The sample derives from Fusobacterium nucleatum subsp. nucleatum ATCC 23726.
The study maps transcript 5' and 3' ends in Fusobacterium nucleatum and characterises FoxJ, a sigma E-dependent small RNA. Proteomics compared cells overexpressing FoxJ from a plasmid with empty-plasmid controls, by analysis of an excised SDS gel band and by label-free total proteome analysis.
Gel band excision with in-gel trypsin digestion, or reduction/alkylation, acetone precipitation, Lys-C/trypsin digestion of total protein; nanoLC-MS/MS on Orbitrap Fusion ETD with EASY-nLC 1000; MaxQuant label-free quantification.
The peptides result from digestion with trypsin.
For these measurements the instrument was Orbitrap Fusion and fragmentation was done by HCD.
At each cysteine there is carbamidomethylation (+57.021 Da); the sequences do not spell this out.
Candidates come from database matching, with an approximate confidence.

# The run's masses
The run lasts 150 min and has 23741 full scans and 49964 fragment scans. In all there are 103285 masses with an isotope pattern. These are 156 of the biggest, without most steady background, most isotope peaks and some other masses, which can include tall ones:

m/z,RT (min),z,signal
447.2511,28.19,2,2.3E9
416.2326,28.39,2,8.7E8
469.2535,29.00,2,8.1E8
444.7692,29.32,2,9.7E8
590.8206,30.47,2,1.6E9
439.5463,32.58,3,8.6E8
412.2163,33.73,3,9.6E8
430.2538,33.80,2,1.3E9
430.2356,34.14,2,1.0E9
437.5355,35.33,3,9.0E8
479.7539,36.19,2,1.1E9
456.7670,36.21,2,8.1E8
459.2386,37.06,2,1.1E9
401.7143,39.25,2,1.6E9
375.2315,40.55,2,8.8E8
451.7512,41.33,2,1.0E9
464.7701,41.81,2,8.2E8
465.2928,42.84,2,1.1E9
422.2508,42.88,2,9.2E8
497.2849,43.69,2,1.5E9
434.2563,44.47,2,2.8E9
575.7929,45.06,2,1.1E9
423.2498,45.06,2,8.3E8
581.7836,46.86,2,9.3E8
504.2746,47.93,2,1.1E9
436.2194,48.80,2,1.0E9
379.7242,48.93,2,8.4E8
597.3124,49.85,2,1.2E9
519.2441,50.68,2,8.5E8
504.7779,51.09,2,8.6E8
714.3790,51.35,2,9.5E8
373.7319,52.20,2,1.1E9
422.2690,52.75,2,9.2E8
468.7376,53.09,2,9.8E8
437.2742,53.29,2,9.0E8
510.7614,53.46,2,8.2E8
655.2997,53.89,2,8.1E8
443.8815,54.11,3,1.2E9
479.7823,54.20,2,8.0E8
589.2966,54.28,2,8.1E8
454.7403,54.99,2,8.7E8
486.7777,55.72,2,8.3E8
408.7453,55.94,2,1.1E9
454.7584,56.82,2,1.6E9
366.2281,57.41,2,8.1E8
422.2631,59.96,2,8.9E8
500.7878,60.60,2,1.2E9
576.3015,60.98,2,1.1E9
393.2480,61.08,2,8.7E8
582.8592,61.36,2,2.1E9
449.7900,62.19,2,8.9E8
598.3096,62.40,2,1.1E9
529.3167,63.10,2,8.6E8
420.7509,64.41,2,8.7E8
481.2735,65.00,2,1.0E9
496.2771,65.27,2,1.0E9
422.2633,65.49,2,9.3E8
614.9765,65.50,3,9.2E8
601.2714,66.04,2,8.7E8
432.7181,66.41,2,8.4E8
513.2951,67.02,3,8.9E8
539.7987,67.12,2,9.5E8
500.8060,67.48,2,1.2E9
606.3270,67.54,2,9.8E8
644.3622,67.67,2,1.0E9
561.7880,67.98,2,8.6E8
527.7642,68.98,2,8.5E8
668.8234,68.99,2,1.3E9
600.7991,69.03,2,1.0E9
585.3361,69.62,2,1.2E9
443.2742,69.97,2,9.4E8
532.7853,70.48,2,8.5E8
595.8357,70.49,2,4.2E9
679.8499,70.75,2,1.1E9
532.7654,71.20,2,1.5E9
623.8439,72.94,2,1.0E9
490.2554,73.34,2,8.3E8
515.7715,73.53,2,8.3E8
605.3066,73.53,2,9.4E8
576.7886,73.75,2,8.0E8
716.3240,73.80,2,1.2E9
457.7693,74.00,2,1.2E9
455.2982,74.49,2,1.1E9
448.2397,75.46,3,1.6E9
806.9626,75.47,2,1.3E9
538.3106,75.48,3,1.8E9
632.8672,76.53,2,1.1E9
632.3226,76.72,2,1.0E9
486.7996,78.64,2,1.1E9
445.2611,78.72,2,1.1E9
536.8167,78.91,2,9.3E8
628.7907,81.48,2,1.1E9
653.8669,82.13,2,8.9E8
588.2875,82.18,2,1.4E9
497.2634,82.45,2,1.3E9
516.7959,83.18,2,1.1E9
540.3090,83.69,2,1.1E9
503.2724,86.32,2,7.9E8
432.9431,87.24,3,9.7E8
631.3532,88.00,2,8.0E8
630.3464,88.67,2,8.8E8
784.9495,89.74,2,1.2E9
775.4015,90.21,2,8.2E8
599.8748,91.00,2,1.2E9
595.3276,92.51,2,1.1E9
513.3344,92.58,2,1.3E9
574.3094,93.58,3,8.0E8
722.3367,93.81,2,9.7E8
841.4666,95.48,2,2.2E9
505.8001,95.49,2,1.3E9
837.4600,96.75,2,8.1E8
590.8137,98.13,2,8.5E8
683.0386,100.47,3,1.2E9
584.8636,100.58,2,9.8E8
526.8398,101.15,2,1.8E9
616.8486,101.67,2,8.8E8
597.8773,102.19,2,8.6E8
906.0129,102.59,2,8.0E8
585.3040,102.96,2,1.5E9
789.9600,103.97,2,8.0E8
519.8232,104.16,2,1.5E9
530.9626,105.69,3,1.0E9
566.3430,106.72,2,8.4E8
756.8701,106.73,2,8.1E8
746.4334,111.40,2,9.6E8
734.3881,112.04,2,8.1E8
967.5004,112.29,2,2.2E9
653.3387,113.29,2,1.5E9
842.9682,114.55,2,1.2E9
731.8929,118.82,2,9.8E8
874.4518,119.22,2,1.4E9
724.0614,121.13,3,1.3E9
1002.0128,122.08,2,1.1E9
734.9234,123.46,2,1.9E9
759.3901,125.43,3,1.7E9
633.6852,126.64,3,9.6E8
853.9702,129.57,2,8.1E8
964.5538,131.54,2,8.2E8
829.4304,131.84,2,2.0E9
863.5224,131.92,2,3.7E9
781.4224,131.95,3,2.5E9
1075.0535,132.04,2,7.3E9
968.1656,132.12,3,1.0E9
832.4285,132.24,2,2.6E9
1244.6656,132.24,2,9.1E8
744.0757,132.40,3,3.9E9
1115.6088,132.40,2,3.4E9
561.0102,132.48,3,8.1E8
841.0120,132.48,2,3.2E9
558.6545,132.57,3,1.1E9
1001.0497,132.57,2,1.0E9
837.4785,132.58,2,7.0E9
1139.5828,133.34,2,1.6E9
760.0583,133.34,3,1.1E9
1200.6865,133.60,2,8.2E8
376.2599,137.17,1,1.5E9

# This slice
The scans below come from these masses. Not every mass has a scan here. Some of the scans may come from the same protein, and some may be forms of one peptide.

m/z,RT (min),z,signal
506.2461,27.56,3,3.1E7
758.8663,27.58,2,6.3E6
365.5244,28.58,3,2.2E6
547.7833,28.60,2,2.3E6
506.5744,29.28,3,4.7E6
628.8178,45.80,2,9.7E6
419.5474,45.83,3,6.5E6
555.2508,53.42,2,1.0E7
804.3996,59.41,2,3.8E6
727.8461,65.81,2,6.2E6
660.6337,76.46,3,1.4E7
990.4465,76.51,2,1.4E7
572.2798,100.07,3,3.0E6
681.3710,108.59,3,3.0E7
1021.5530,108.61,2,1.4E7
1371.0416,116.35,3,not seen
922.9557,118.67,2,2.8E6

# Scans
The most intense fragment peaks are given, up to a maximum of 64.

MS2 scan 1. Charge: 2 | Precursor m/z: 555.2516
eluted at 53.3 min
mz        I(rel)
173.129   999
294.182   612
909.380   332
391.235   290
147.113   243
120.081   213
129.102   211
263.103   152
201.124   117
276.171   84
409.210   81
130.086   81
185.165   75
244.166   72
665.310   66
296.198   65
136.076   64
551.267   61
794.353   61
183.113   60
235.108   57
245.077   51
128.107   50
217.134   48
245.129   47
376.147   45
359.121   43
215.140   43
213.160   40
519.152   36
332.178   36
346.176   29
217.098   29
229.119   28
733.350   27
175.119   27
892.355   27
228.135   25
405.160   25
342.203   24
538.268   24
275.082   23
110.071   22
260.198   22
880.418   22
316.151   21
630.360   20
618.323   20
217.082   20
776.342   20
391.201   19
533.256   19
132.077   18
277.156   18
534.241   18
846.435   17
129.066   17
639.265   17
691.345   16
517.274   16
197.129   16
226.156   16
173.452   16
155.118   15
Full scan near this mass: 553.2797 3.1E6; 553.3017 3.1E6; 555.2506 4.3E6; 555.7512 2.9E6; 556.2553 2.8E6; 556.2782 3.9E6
First choice: SIDENCPFK
Certainty: firm
Source protein: AlwI restriction endonuclease (HMPREF0397_1779, D5REZ4)
Annotated peaks:
173.129 → a2
294.182 → y2
909.380 → y7
391.235 → y3
147.113 → y1
120.081 → imm F
129.102 → y1-H2O
201.124 → b2
276.171 → y2-H2O
130.086 → y1-NH3
665.310 → y5
551.267 → y4
794.353 → y6
183.113 → b2-H2O
245.077 → int. DE
217.134 → int. PF-CO
245.129 → int. PF
359.121 → int. DEN
519.152 → int. DENC
229.119 → int. ID
892.355 → y7-NH3
405.160 → int. CPF
275.082 → int. NC
316.151 → b3
217.082 → int. DE-CO
776.342 → y6-H2O
533.256 → y4-H2O
277.156 → y2-NH3
534.241 → y4-NH3

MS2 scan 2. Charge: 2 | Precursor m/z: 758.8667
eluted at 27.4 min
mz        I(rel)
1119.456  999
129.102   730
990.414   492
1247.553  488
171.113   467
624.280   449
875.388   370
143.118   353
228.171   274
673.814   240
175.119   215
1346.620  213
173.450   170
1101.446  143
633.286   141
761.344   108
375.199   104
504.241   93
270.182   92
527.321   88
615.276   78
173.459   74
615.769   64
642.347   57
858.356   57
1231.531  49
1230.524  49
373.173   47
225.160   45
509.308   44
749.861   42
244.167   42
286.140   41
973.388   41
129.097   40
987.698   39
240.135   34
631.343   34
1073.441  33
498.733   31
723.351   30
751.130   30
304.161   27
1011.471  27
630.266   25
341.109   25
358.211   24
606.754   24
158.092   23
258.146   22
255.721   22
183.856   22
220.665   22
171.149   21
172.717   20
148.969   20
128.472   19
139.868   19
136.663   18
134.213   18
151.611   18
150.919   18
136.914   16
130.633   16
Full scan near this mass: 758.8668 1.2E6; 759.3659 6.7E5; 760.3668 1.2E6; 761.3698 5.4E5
First choice: AVVKEDNQEEAER
Certainty: firm
Source protein: Sodium pump decarboxylase, gamma subunit (HMPREF0397_0763, D5RC28)
Annotated peaks:
1119.456 → y9
990.414 → y8
1247.553 → y10
171.113 → b2
624.280 → y10²⁺
875.388 → y7
143.118 → a2
228.171 → int. VK
673.814 → y11²⁺
175.119 → y1
1346.620 → y11
1101.446 → y9-H2O
633.286 → y5
761.344 → y6
375.199 → y3
504.241 → y4
270.182 → b3
527.321 → b5
615.276 → y5-H2O
615.769 → y10-NH3²⁺
642.347 → b6
858.356 → y7-NH3
1231.531 → y10-NH3 isotope
1230.524 → y10-NH3
373.173 → int. KED
509.308 → b5-H2O
749.861 → parent-H2O²⁺
973.388 → y8-NH3
240.135 → int. KE-H2O
498.733 → b9-NH3²⁺
723.351 → y12²⁺
304.161 → y2
158.092 → y1-NH3
258.146 → int. KE

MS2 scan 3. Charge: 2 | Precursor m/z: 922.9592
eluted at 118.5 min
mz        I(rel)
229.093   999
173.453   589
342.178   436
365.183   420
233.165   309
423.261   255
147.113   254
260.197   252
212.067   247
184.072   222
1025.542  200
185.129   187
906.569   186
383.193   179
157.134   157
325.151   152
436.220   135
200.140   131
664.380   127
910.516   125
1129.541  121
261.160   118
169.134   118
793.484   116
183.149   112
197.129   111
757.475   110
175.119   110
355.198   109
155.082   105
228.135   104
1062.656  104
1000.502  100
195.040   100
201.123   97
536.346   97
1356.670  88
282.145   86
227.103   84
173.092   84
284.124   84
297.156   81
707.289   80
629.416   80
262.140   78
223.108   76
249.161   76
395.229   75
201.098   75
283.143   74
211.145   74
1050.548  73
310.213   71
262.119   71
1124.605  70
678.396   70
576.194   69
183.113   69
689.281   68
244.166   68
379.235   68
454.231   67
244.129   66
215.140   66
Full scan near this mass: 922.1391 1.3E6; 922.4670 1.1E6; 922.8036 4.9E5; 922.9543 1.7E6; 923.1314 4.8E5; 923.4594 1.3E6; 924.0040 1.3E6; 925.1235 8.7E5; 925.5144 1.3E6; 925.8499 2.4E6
First choice: NNIFNIEDDSFIYLK
Certainty: firm
Source protein: AlwI restriction endonuclease (HMPREF0397_1779, D5REZ4)
Annotated peaks:
229.093 → b2
342.178 → b3
423.261 → y3
147.113 → y1
260.197 → y2
212.067 → b2-NH3
325.151 → b3-NH3
1129.541 → y9
1000.502 → y8
536.346 → y4
1356.670 → y11
201.098 → a2

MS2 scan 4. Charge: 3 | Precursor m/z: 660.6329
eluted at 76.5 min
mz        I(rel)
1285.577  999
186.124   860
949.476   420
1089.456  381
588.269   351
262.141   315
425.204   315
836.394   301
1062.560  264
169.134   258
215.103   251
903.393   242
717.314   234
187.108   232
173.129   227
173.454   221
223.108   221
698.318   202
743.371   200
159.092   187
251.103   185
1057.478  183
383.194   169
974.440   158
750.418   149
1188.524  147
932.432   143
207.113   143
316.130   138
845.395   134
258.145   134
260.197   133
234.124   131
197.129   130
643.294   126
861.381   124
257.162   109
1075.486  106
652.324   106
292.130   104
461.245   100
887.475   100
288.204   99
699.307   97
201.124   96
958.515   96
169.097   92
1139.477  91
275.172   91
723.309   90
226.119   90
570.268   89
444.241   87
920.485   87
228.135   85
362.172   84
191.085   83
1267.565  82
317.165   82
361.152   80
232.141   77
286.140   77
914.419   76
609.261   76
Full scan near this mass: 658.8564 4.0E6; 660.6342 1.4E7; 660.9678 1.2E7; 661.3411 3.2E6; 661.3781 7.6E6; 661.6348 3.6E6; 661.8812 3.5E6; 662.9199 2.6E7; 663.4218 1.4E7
First choice: GAYSMGKPVGEWEYYDK
Certainty: firm
Source protein: MORN repeat protein (HMPREF0397_0244, D5RAK9)
Annotated peaks:
1285.577 → y10
1089.456 → y8
588.269 → y4
262.141 → y2
425.204 → y3
903.393 → y6
717.314 → y5
698.318 → int. PVGEWE
159.092 → imm W
383.194 → int. PVGE
1188.524 → y9
643.294 → y10²⁺
292.130 → b3
699.307 → y5-H2O
1267.565 → y10-H2O
317.165 → int. MGK
361.152 → b4-H2O
286.140 → int. VGE

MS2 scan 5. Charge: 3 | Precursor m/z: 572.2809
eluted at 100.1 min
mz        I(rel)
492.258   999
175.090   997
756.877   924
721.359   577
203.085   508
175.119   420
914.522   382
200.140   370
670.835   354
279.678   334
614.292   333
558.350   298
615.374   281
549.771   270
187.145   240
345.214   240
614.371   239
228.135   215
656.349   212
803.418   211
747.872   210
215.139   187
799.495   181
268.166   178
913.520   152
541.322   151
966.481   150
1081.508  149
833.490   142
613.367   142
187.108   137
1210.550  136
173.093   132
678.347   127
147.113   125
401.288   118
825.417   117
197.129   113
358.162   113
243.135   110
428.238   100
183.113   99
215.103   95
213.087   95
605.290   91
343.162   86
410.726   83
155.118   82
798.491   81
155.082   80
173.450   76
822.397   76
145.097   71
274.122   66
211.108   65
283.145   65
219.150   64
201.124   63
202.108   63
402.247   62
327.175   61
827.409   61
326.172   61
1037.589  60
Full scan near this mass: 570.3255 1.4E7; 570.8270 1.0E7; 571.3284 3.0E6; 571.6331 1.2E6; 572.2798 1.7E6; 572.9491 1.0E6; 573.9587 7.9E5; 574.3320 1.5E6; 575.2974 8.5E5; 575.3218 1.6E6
First choice: AMATLEDYFDLNRR
Certainty: firm
Source protein: AlwI restriction endonuclease (HMPREF0397_1779, D5REZ4)
Annotated peaks:
492.258 → y7²⁺
175.090 → a2
756.877 → y12²⁺
721.359 → y11²⁺
203.085 → b2
175.119 → y1
200.140 → int. LN-CO
670.835 → y10²⁺
279.678 → y4²⁺
614.292 → y9²⁺
558.350 → y4
549.771 → y8²⁺
187.145 → int. TL-CO
228.135 → int. LN
656.349 → y5-NH3
803.418 → y6-NH3
747.872 → y12-H2O²⁺
215.139 → int. TL
541.322 → y4-NH3
966.481 → y7-NH3
1081.508 → y8-NH3
1210.550 → y9-NH3
173.093 → int. AT
197.129 → int. TL-H2O
358.162 → int. LED
243.135 → int. LE
428.238 → y3-NH3
605.290 → y9-H2O²⁺
343.162 → int. DLN
410.726 → y6²⁺
155.082 → int. AT-H2O
822.397 → y13²⁺
145.097 → int. AT-CO
274.122 → b3

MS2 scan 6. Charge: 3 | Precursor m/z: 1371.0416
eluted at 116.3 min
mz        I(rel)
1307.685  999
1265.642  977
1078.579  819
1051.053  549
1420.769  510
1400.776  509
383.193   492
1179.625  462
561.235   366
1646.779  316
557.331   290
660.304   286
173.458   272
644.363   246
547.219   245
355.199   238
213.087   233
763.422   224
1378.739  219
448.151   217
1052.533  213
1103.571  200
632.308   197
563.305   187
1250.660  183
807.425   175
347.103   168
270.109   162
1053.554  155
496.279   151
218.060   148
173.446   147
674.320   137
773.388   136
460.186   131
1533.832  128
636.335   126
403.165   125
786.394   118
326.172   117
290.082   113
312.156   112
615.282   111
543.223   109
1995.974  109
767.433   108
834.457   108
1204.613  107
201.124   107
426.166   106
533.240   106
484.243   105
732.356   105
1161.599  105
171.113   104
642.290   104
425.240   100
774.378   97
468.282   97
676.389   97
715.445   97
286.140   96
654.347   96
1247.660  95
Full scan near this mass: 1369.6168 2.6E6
First choice: unknown

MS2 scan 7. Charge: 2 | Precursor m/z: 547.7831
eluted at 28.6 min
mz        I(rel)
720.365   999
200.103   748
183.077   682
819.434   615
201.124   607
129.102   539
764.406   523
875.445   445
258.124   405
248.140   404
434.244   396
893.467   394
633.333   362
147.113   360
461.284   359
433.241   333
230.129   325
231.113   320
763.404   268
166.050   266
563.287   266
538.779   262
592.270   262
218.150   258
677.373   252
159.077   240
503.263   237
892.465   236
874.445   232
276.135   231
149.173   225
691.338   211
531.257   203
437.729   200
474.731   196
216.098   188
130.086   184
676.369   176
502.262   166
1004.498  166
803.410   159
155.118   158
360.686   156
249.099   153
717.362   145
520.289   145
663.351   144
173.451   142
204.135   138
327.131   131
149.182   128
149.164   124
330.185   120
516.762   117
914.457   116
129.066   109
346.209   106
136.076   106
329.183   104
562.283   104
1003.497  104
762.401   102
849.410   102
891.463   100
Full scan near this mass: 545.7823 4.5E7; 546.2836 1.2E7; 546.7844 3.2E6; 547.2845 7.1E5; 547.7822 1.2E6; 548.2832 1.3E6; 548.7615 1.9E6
First choice: QFVSGDASRK
Certainty: firm
Source protein: AlwI restriction endonuclease (HMPREF0397_1779, D5REZ4)
Annotated peaks:
720.365 → y7
819.434 → y8
129.102 → y1-H2O
258.124 → b2-H2O
248.140 → a2
633.333 → y6
147.113 → y1
461.284 → y4
538.779 → parent-H2O²⁺
276.135 → b2
474.731 → b9²⁺
130.086 → y1-NH3
360.686 → y7²⁺

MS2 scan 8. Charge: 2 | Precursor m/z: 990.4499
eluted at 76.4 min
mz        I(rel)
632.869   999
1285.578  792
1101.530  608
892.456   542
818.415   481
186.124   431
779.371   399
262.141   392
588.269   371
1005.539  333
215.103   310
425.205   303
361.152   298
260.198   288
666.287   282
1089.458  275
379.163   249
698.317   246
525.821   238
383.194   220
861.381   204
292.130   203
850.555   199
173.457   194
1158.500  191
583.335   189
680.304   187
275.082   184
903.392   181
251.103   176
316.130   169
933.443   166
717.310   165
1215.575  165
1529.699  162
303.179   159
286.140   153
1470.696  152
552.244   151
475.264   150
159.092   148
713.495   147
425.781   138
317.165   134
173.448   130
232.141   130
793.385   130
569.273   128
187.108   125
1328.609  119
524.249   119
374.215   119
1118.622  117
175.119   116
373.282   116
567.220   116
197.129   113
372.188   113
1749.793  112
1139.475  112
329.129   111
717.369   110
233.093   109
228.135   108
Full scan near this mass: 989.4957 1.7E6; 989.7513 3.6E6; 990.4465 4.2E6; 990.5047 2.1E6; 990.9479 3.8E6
The same neutral mass as scan 4, at another charge and at about the same time. The peaks in common include scan 4's b3, y2, y3, y4, y5, y6, y8 and y10.
First choice: GAYSMGKPVGEWEYYDK
Certainty: firm
Source protein: MORN repeat protein (HMPREF0397_0244, D5RAK9)
Annotated peaks:
1285.578 → y10
262.141 → y2
588.269 → y4
425.205 → y3
361.152 → b4-H2O
1089.458 → y8
379.163 → b4
698.317 → int. PVGEWE
383.194 → int. PVGE
292.130 → b3
903.392 → y6
717.310 → y5
286.140 → int. VGE
1470.696 → y12
159.092 → imm W
317.165 → int. MGK
569.273 → int. PVGEW
567.220 → b6

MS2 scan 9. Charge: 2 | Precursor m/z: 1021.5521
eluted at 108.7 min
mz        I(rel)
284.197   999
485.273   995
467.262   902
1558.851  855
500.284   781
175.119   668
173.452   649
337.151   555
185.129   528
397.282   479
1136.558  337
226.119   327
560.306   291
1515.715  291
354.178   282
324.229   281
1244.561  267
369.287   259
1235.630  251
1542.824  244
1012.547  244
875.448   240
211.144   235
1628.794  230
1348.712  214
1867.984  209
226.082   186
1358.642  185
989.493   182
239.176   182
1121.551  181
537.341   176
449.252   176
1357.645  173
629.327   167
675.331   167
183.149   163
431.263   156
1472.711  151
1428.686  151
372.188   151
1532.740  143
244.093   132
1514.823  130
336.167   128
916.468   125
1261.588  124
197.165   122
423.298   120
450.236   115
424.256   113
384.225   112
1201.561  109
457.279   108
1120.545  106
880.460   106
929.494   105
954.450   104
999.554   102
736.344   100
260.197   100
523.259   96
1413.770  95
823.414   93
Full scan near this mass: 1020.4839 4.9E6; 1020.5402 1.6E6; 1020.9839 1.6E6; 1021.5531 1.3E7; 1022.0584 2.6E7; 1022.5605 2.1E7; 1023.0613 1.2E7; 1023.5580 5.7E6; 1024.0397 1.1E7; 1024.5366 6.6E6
First choice: LAVIISAISEEMREPVER
Certainty: firm
Source protein: Sodium pump decarboxylase, gamma subunit (HMPREF0397_0763, D5RC28)
Annotated peaks:
284.197 → b3
500.284 → y4
175.119 → y1
185.129 → b2
397.282 → b4
1515.715 → y13-NH3
1244.561 → y10-NH3
369.287 → a4
1542.824 → b14
1012.547 → parent-H2O²⁺
1628.794 → y14-NH3
1867.984 → b17
1358.642 → y11-NH3 isotope
1357.645 → y11-NH3
629.327 → y5
1428.686 → y12-NH3
1532.740 → y13
1514.823 → a14
916.468 → y7
1261.588 → y10
929.494 → y16²⁺
1413.770 → b13
823.414 → y14²⁺
Likely also present: ENKLPIIVFNSLDEGNLK [z=2] - b2 244.093, y2 260.197, b3 372.188, y4 431.263, b4 485.273, y5 560.306, y6 675.331, y8 875.448, y9 989.493, y10 1136.558, y11 1235.630, y12 1348.712, y14 1558.851

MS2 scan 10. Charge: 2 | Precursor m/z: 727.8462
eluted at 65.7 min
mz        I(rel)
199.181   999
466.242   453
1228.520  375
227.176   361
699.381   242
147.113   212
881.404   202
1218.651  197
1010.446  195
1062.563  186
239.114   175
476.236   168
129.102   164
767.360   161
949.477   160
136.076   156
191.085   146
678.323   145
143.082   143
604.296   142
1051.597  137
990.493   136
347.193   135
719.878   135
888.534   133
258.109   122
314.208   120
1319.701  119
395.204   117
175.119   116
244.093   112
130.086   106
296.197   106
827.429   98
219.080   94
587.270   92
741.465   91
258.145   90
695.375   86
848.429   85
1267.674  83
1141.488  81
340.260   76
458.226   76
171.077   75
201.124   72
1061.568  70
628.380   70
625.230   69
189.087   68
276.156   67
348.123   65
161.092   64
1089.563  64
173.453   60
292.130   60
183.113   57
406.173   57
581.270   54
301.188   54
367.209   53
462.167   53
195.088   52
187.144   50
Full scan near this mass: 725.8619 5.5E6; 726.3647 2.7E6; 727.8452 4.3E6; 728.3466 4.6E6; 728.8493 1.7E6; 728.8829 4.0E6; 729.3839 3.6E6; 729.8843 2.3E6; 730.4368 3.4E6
First choice: LISMENYQEAEK
Certainty: firm
Source protein: AlwI restriction endonuclease (HMPREF0397_1779, D5REZ4)
Annotated peaks:
199.181 → a2
1228.520 → y10
227.176 → b2
147.113 → y1
881.404 → y7
1010.446 → y8
476.236 → y4
129.102 → y1-H2O
767.360 → y6
136.076 → imm Y
191.085 → int. SM-CO
604.296 → y5
347.193 → y3
258.109 → int. QE
314.208 → b3
244.093 → int. EN
130.086 → y1-NH3
296.197 → b3-H2O
219.080 → int. SM
587.270 → y5-NH3
258.145 → y2-H2O
1141.488 → y9
458.226 → y4-H2O
201.124 → int. IS
276.156 → y2
348.123 → int. SME
292.130 → int. YQ
183.113 → int. IS-H2O
406.173 → int. NYQ
462.167 → int. SMEN

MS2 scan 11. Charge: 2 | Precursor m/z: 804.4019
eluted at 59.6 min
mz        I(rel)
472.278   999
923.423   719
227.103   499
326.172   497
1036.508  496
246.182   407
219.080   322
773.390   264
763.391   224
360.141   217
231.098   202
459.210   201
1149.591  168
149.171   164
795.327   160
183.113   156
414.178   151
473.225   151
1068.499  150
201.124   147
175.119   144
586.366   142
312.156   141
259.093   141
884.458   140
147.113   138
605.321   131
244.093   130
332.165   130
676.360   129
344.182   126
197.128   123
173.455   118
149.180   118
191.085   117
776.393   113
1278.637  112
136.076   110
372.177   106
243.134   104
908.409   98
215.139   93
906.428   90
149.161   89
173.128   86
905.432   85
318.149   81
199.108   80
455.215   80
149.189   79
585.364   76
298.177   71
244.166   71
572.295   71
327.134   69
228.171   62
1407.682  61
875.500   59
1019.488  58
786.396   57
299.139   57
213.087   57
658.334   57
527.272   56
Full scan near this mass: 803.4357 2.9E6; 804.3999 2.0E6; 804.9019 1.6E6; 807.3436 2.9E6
First choice: VTEELICSAGMNRK
Certainty: firm
Source protein: AlwI restriction endonuclease (HMPREF0397_1779, D5REZ4)
Annotated peaks:
923.423 → y8
1036.508 → y9
763.391 → y7
360.141 → int. TEE
459.210 → b4
1149.591 → y10
183.113 → b2-H2O
473.225 → int. TEEL
201.124 → b2
312.156 → b3-H2O
147.113 → y1
605.321 → y5
676.360 → y6
1278.637 → y11
372.177 → int. EEL
173.128 → a2
572.295 → b5
1407.682 → y12
1019.488 → y9-NH3

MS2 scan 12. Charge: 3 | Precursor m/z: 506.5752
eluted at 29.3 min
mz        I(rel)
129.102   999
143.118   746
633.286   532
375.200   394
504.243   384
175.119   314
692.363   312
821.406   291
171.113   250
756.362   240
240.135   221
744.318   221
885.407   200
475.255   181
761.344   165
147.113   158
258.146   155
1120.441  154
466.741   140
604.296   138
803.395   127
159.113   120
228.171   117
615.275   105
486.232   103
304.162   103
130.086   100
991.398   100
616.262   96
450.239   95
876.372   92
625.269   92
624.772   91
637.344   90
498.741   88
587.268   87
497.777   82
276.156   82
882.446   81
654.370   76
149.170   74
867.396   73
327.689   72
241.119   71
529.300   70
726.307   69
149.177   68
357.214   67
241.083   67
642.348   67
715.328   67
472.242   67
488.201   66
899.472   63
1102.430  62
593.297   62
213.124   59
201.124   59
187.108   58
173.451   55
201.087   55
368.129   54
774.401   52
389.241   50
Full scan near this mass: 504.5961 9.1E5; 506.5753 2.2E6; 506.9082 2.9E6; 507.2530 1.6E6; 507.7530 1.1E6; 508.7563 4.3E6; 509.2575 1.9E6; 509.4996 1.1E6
Relative to scan 2, this peptide measures about 0.98 Da heavier. The peaks in common include that scan's b2, b6, y1, y2, y3, y4, y5 and y6. Moved by the same mass, divided by the ion's charge: scan 2's y7 to 876.372, y8 to 991.398, y9 to 1120.441, y10²⁺ to 624.772.
First choice: AVVKEDN(+0.98)QEEAER
Certainty: firm
Source protein: Sodium pump decarboxylase, gamma subunit (HMPREF0397_0763, D5RC28)
Annotated peaks:
143.118 → a2
633.286 → y5
375.200 → y3
504.243 → y4
175.119 → y1
171.113 → b2
240.135 → int. KE-H2O
744.318 → y6-NH3
761.344 → y6
258.146 → int. KE
1120.441 → y9
228.171 → int. VK
615.275 → y5-H2O
486.232 → y4-H2O
304.162 → y2
991.398 → y8
616.262 → y5-NH3
876.372 → y7
625.269 → y10²⁺ isotope
624.772 → y10²⁺
498.741 → b9-H2O²⁺
357.214 → int. VKE
642.348 → b6
715.328 → y12-NH3²⁺
472.242 → int. VKED
488.201 → int. KEDN(+0.98)
1102.430 → y9-H2O
201.087 → int. EA

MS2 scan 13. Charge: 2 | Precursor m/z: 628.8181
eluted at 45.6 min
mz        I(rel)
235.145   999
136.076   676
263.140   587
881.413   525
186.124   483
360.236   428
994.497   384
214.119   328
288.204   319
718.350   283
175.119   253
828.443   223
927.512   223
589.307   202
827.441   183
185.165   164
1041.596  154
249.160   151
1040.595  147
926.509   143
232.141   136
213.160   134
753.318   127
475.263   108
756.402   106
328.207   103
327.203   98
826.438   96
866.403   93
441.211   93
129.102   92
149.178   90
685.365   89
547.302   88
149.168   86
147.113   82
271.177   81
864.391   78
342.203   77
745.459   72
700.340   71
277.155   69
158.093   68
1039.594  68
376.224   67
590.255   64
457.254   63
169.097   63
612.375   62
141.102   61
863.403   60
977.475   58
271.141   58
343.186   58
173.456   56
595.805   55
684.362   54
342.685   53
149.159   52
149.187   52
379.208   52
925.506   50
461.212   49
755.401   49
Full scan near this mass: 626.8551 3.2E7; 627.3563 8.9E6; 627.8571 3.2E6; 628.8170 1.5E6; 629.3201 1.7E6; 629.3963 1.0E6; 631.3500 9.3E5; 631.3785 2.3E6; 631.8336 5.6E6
First choice: YVIYENN(+0.98)GRK
Certainty: firm
Source protein: MORN repeat protein (HMPREF0397_0244, D5RAK9)
Annotated peaks:
235.145 → a2
136.076 → imm Y
263.140 → b2
881.413 → y7
360.236 → y3
994.497 → y8
718.350 → y6
589.307 → y5
185.165 → int. VI-CO
249.160 → int. IY-CO
213.160 → int. VI
475.263 → y4
441.211 → y7²⁺
129.102 → y1-H2O
147.113 → y1
864.391 → y7-NH3
700.340 → y6-H2O
277.155 → int. IY
376.224 → b3
457.254 → y4-H2O
863.403 → y7-H2O
977.475 → y8-NH3

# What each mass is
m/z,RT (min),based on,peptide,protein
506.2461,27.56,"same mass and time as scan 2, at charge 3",AVVKEDNQEEAER,"Sodium pump decarboxylase, gamma subunit (D5RC28)"
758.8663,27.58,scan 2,AVVKEDNQEEAER,"Sodium pump decarboxylase, gamma subunit (D5RC28)"
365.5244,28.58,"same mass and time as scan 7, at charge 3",QFVSGDASRK,AlwI restriction endonuclease (D5REZ4)
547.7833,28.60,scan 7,QFVSGDASRK,AlwI restriction endonuclease (D5REZ4)
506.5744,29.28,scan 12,AVVKEDN(+0.98)QEEAER,"Sodium pump decarboxylase, gamma subunit (D5RC28)"
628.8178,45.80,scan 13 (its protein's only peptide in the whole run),YVIYENN(+0.98)GRK,MORN repeat protein (D5RAK9) (rests on one peptide)
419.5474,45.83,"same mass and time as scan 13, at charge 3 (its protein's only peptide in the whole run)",YVIYENN(+0.98)GRK,MORN repeat protein (D5RAK9) (rests on one peptide)
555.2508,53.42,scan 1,SIDENCPFK,AlwI restriction endonuclease (D5REZ4)
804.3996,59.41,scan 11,VTEELICSAGMNRK,AlwI restriction endonuclease (D5REZ4)
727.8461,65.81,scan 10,LISMENYQEAEK,AlwI restriction endonuclease (D5REZ4)
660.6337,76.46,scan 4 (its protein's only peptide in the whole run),GAYSMGKPVGEWEYYDK,MORN repeat protein (D5RAK9) (rests on one peptide)
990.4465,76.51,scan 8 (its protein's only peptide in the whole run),GAYSMGKPVGEWEYYDK,MORN repeat protein (D5RAK9) (rests on one peptide)
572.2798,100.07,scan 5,AMATLEDYFDLNRR,AlwI restriction endonuclease (D5REZ4)
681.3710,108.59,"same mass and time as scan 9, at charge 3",LAVIISAISEEMREPVER,"Sodium pump decarboxylase, gamma subunit (D5RC28)"
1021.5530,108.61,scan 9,LAVIISAISEEMREPVER,"Sodium pump decarboxylase, gamma subunit (D5RC28)"
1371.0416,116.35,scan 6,unknown,-
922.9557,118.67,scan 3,NNIFNIEDDSFIYLK,AlwI restriction endonuclease (D5REZ4)

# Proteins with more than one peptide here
- Scans 1, 3, 5, 7, 10 and 11: 6 peptides of AlwI restriction endonuclease (HMPREF0397_1779, D5REZ4). These scans cover residues 62-71, 113-127, 200-211, 218-231, 296-304 and 325-338 of its 657 residues.
- Scans 2, 9 and 12: 2 peptides of Sodium pump decarboxylase, gamma subunit (HMPREF0397_0763, D5RC28). These scans cover residues 67-97 of its 106 residues.
- Scans 4, 8 and 13: 2 peptides of MORN repeat protein (HMPREF0397_0244, D5RAK9). These scans cover residues 92-101 and 129-145 of its 156 residues.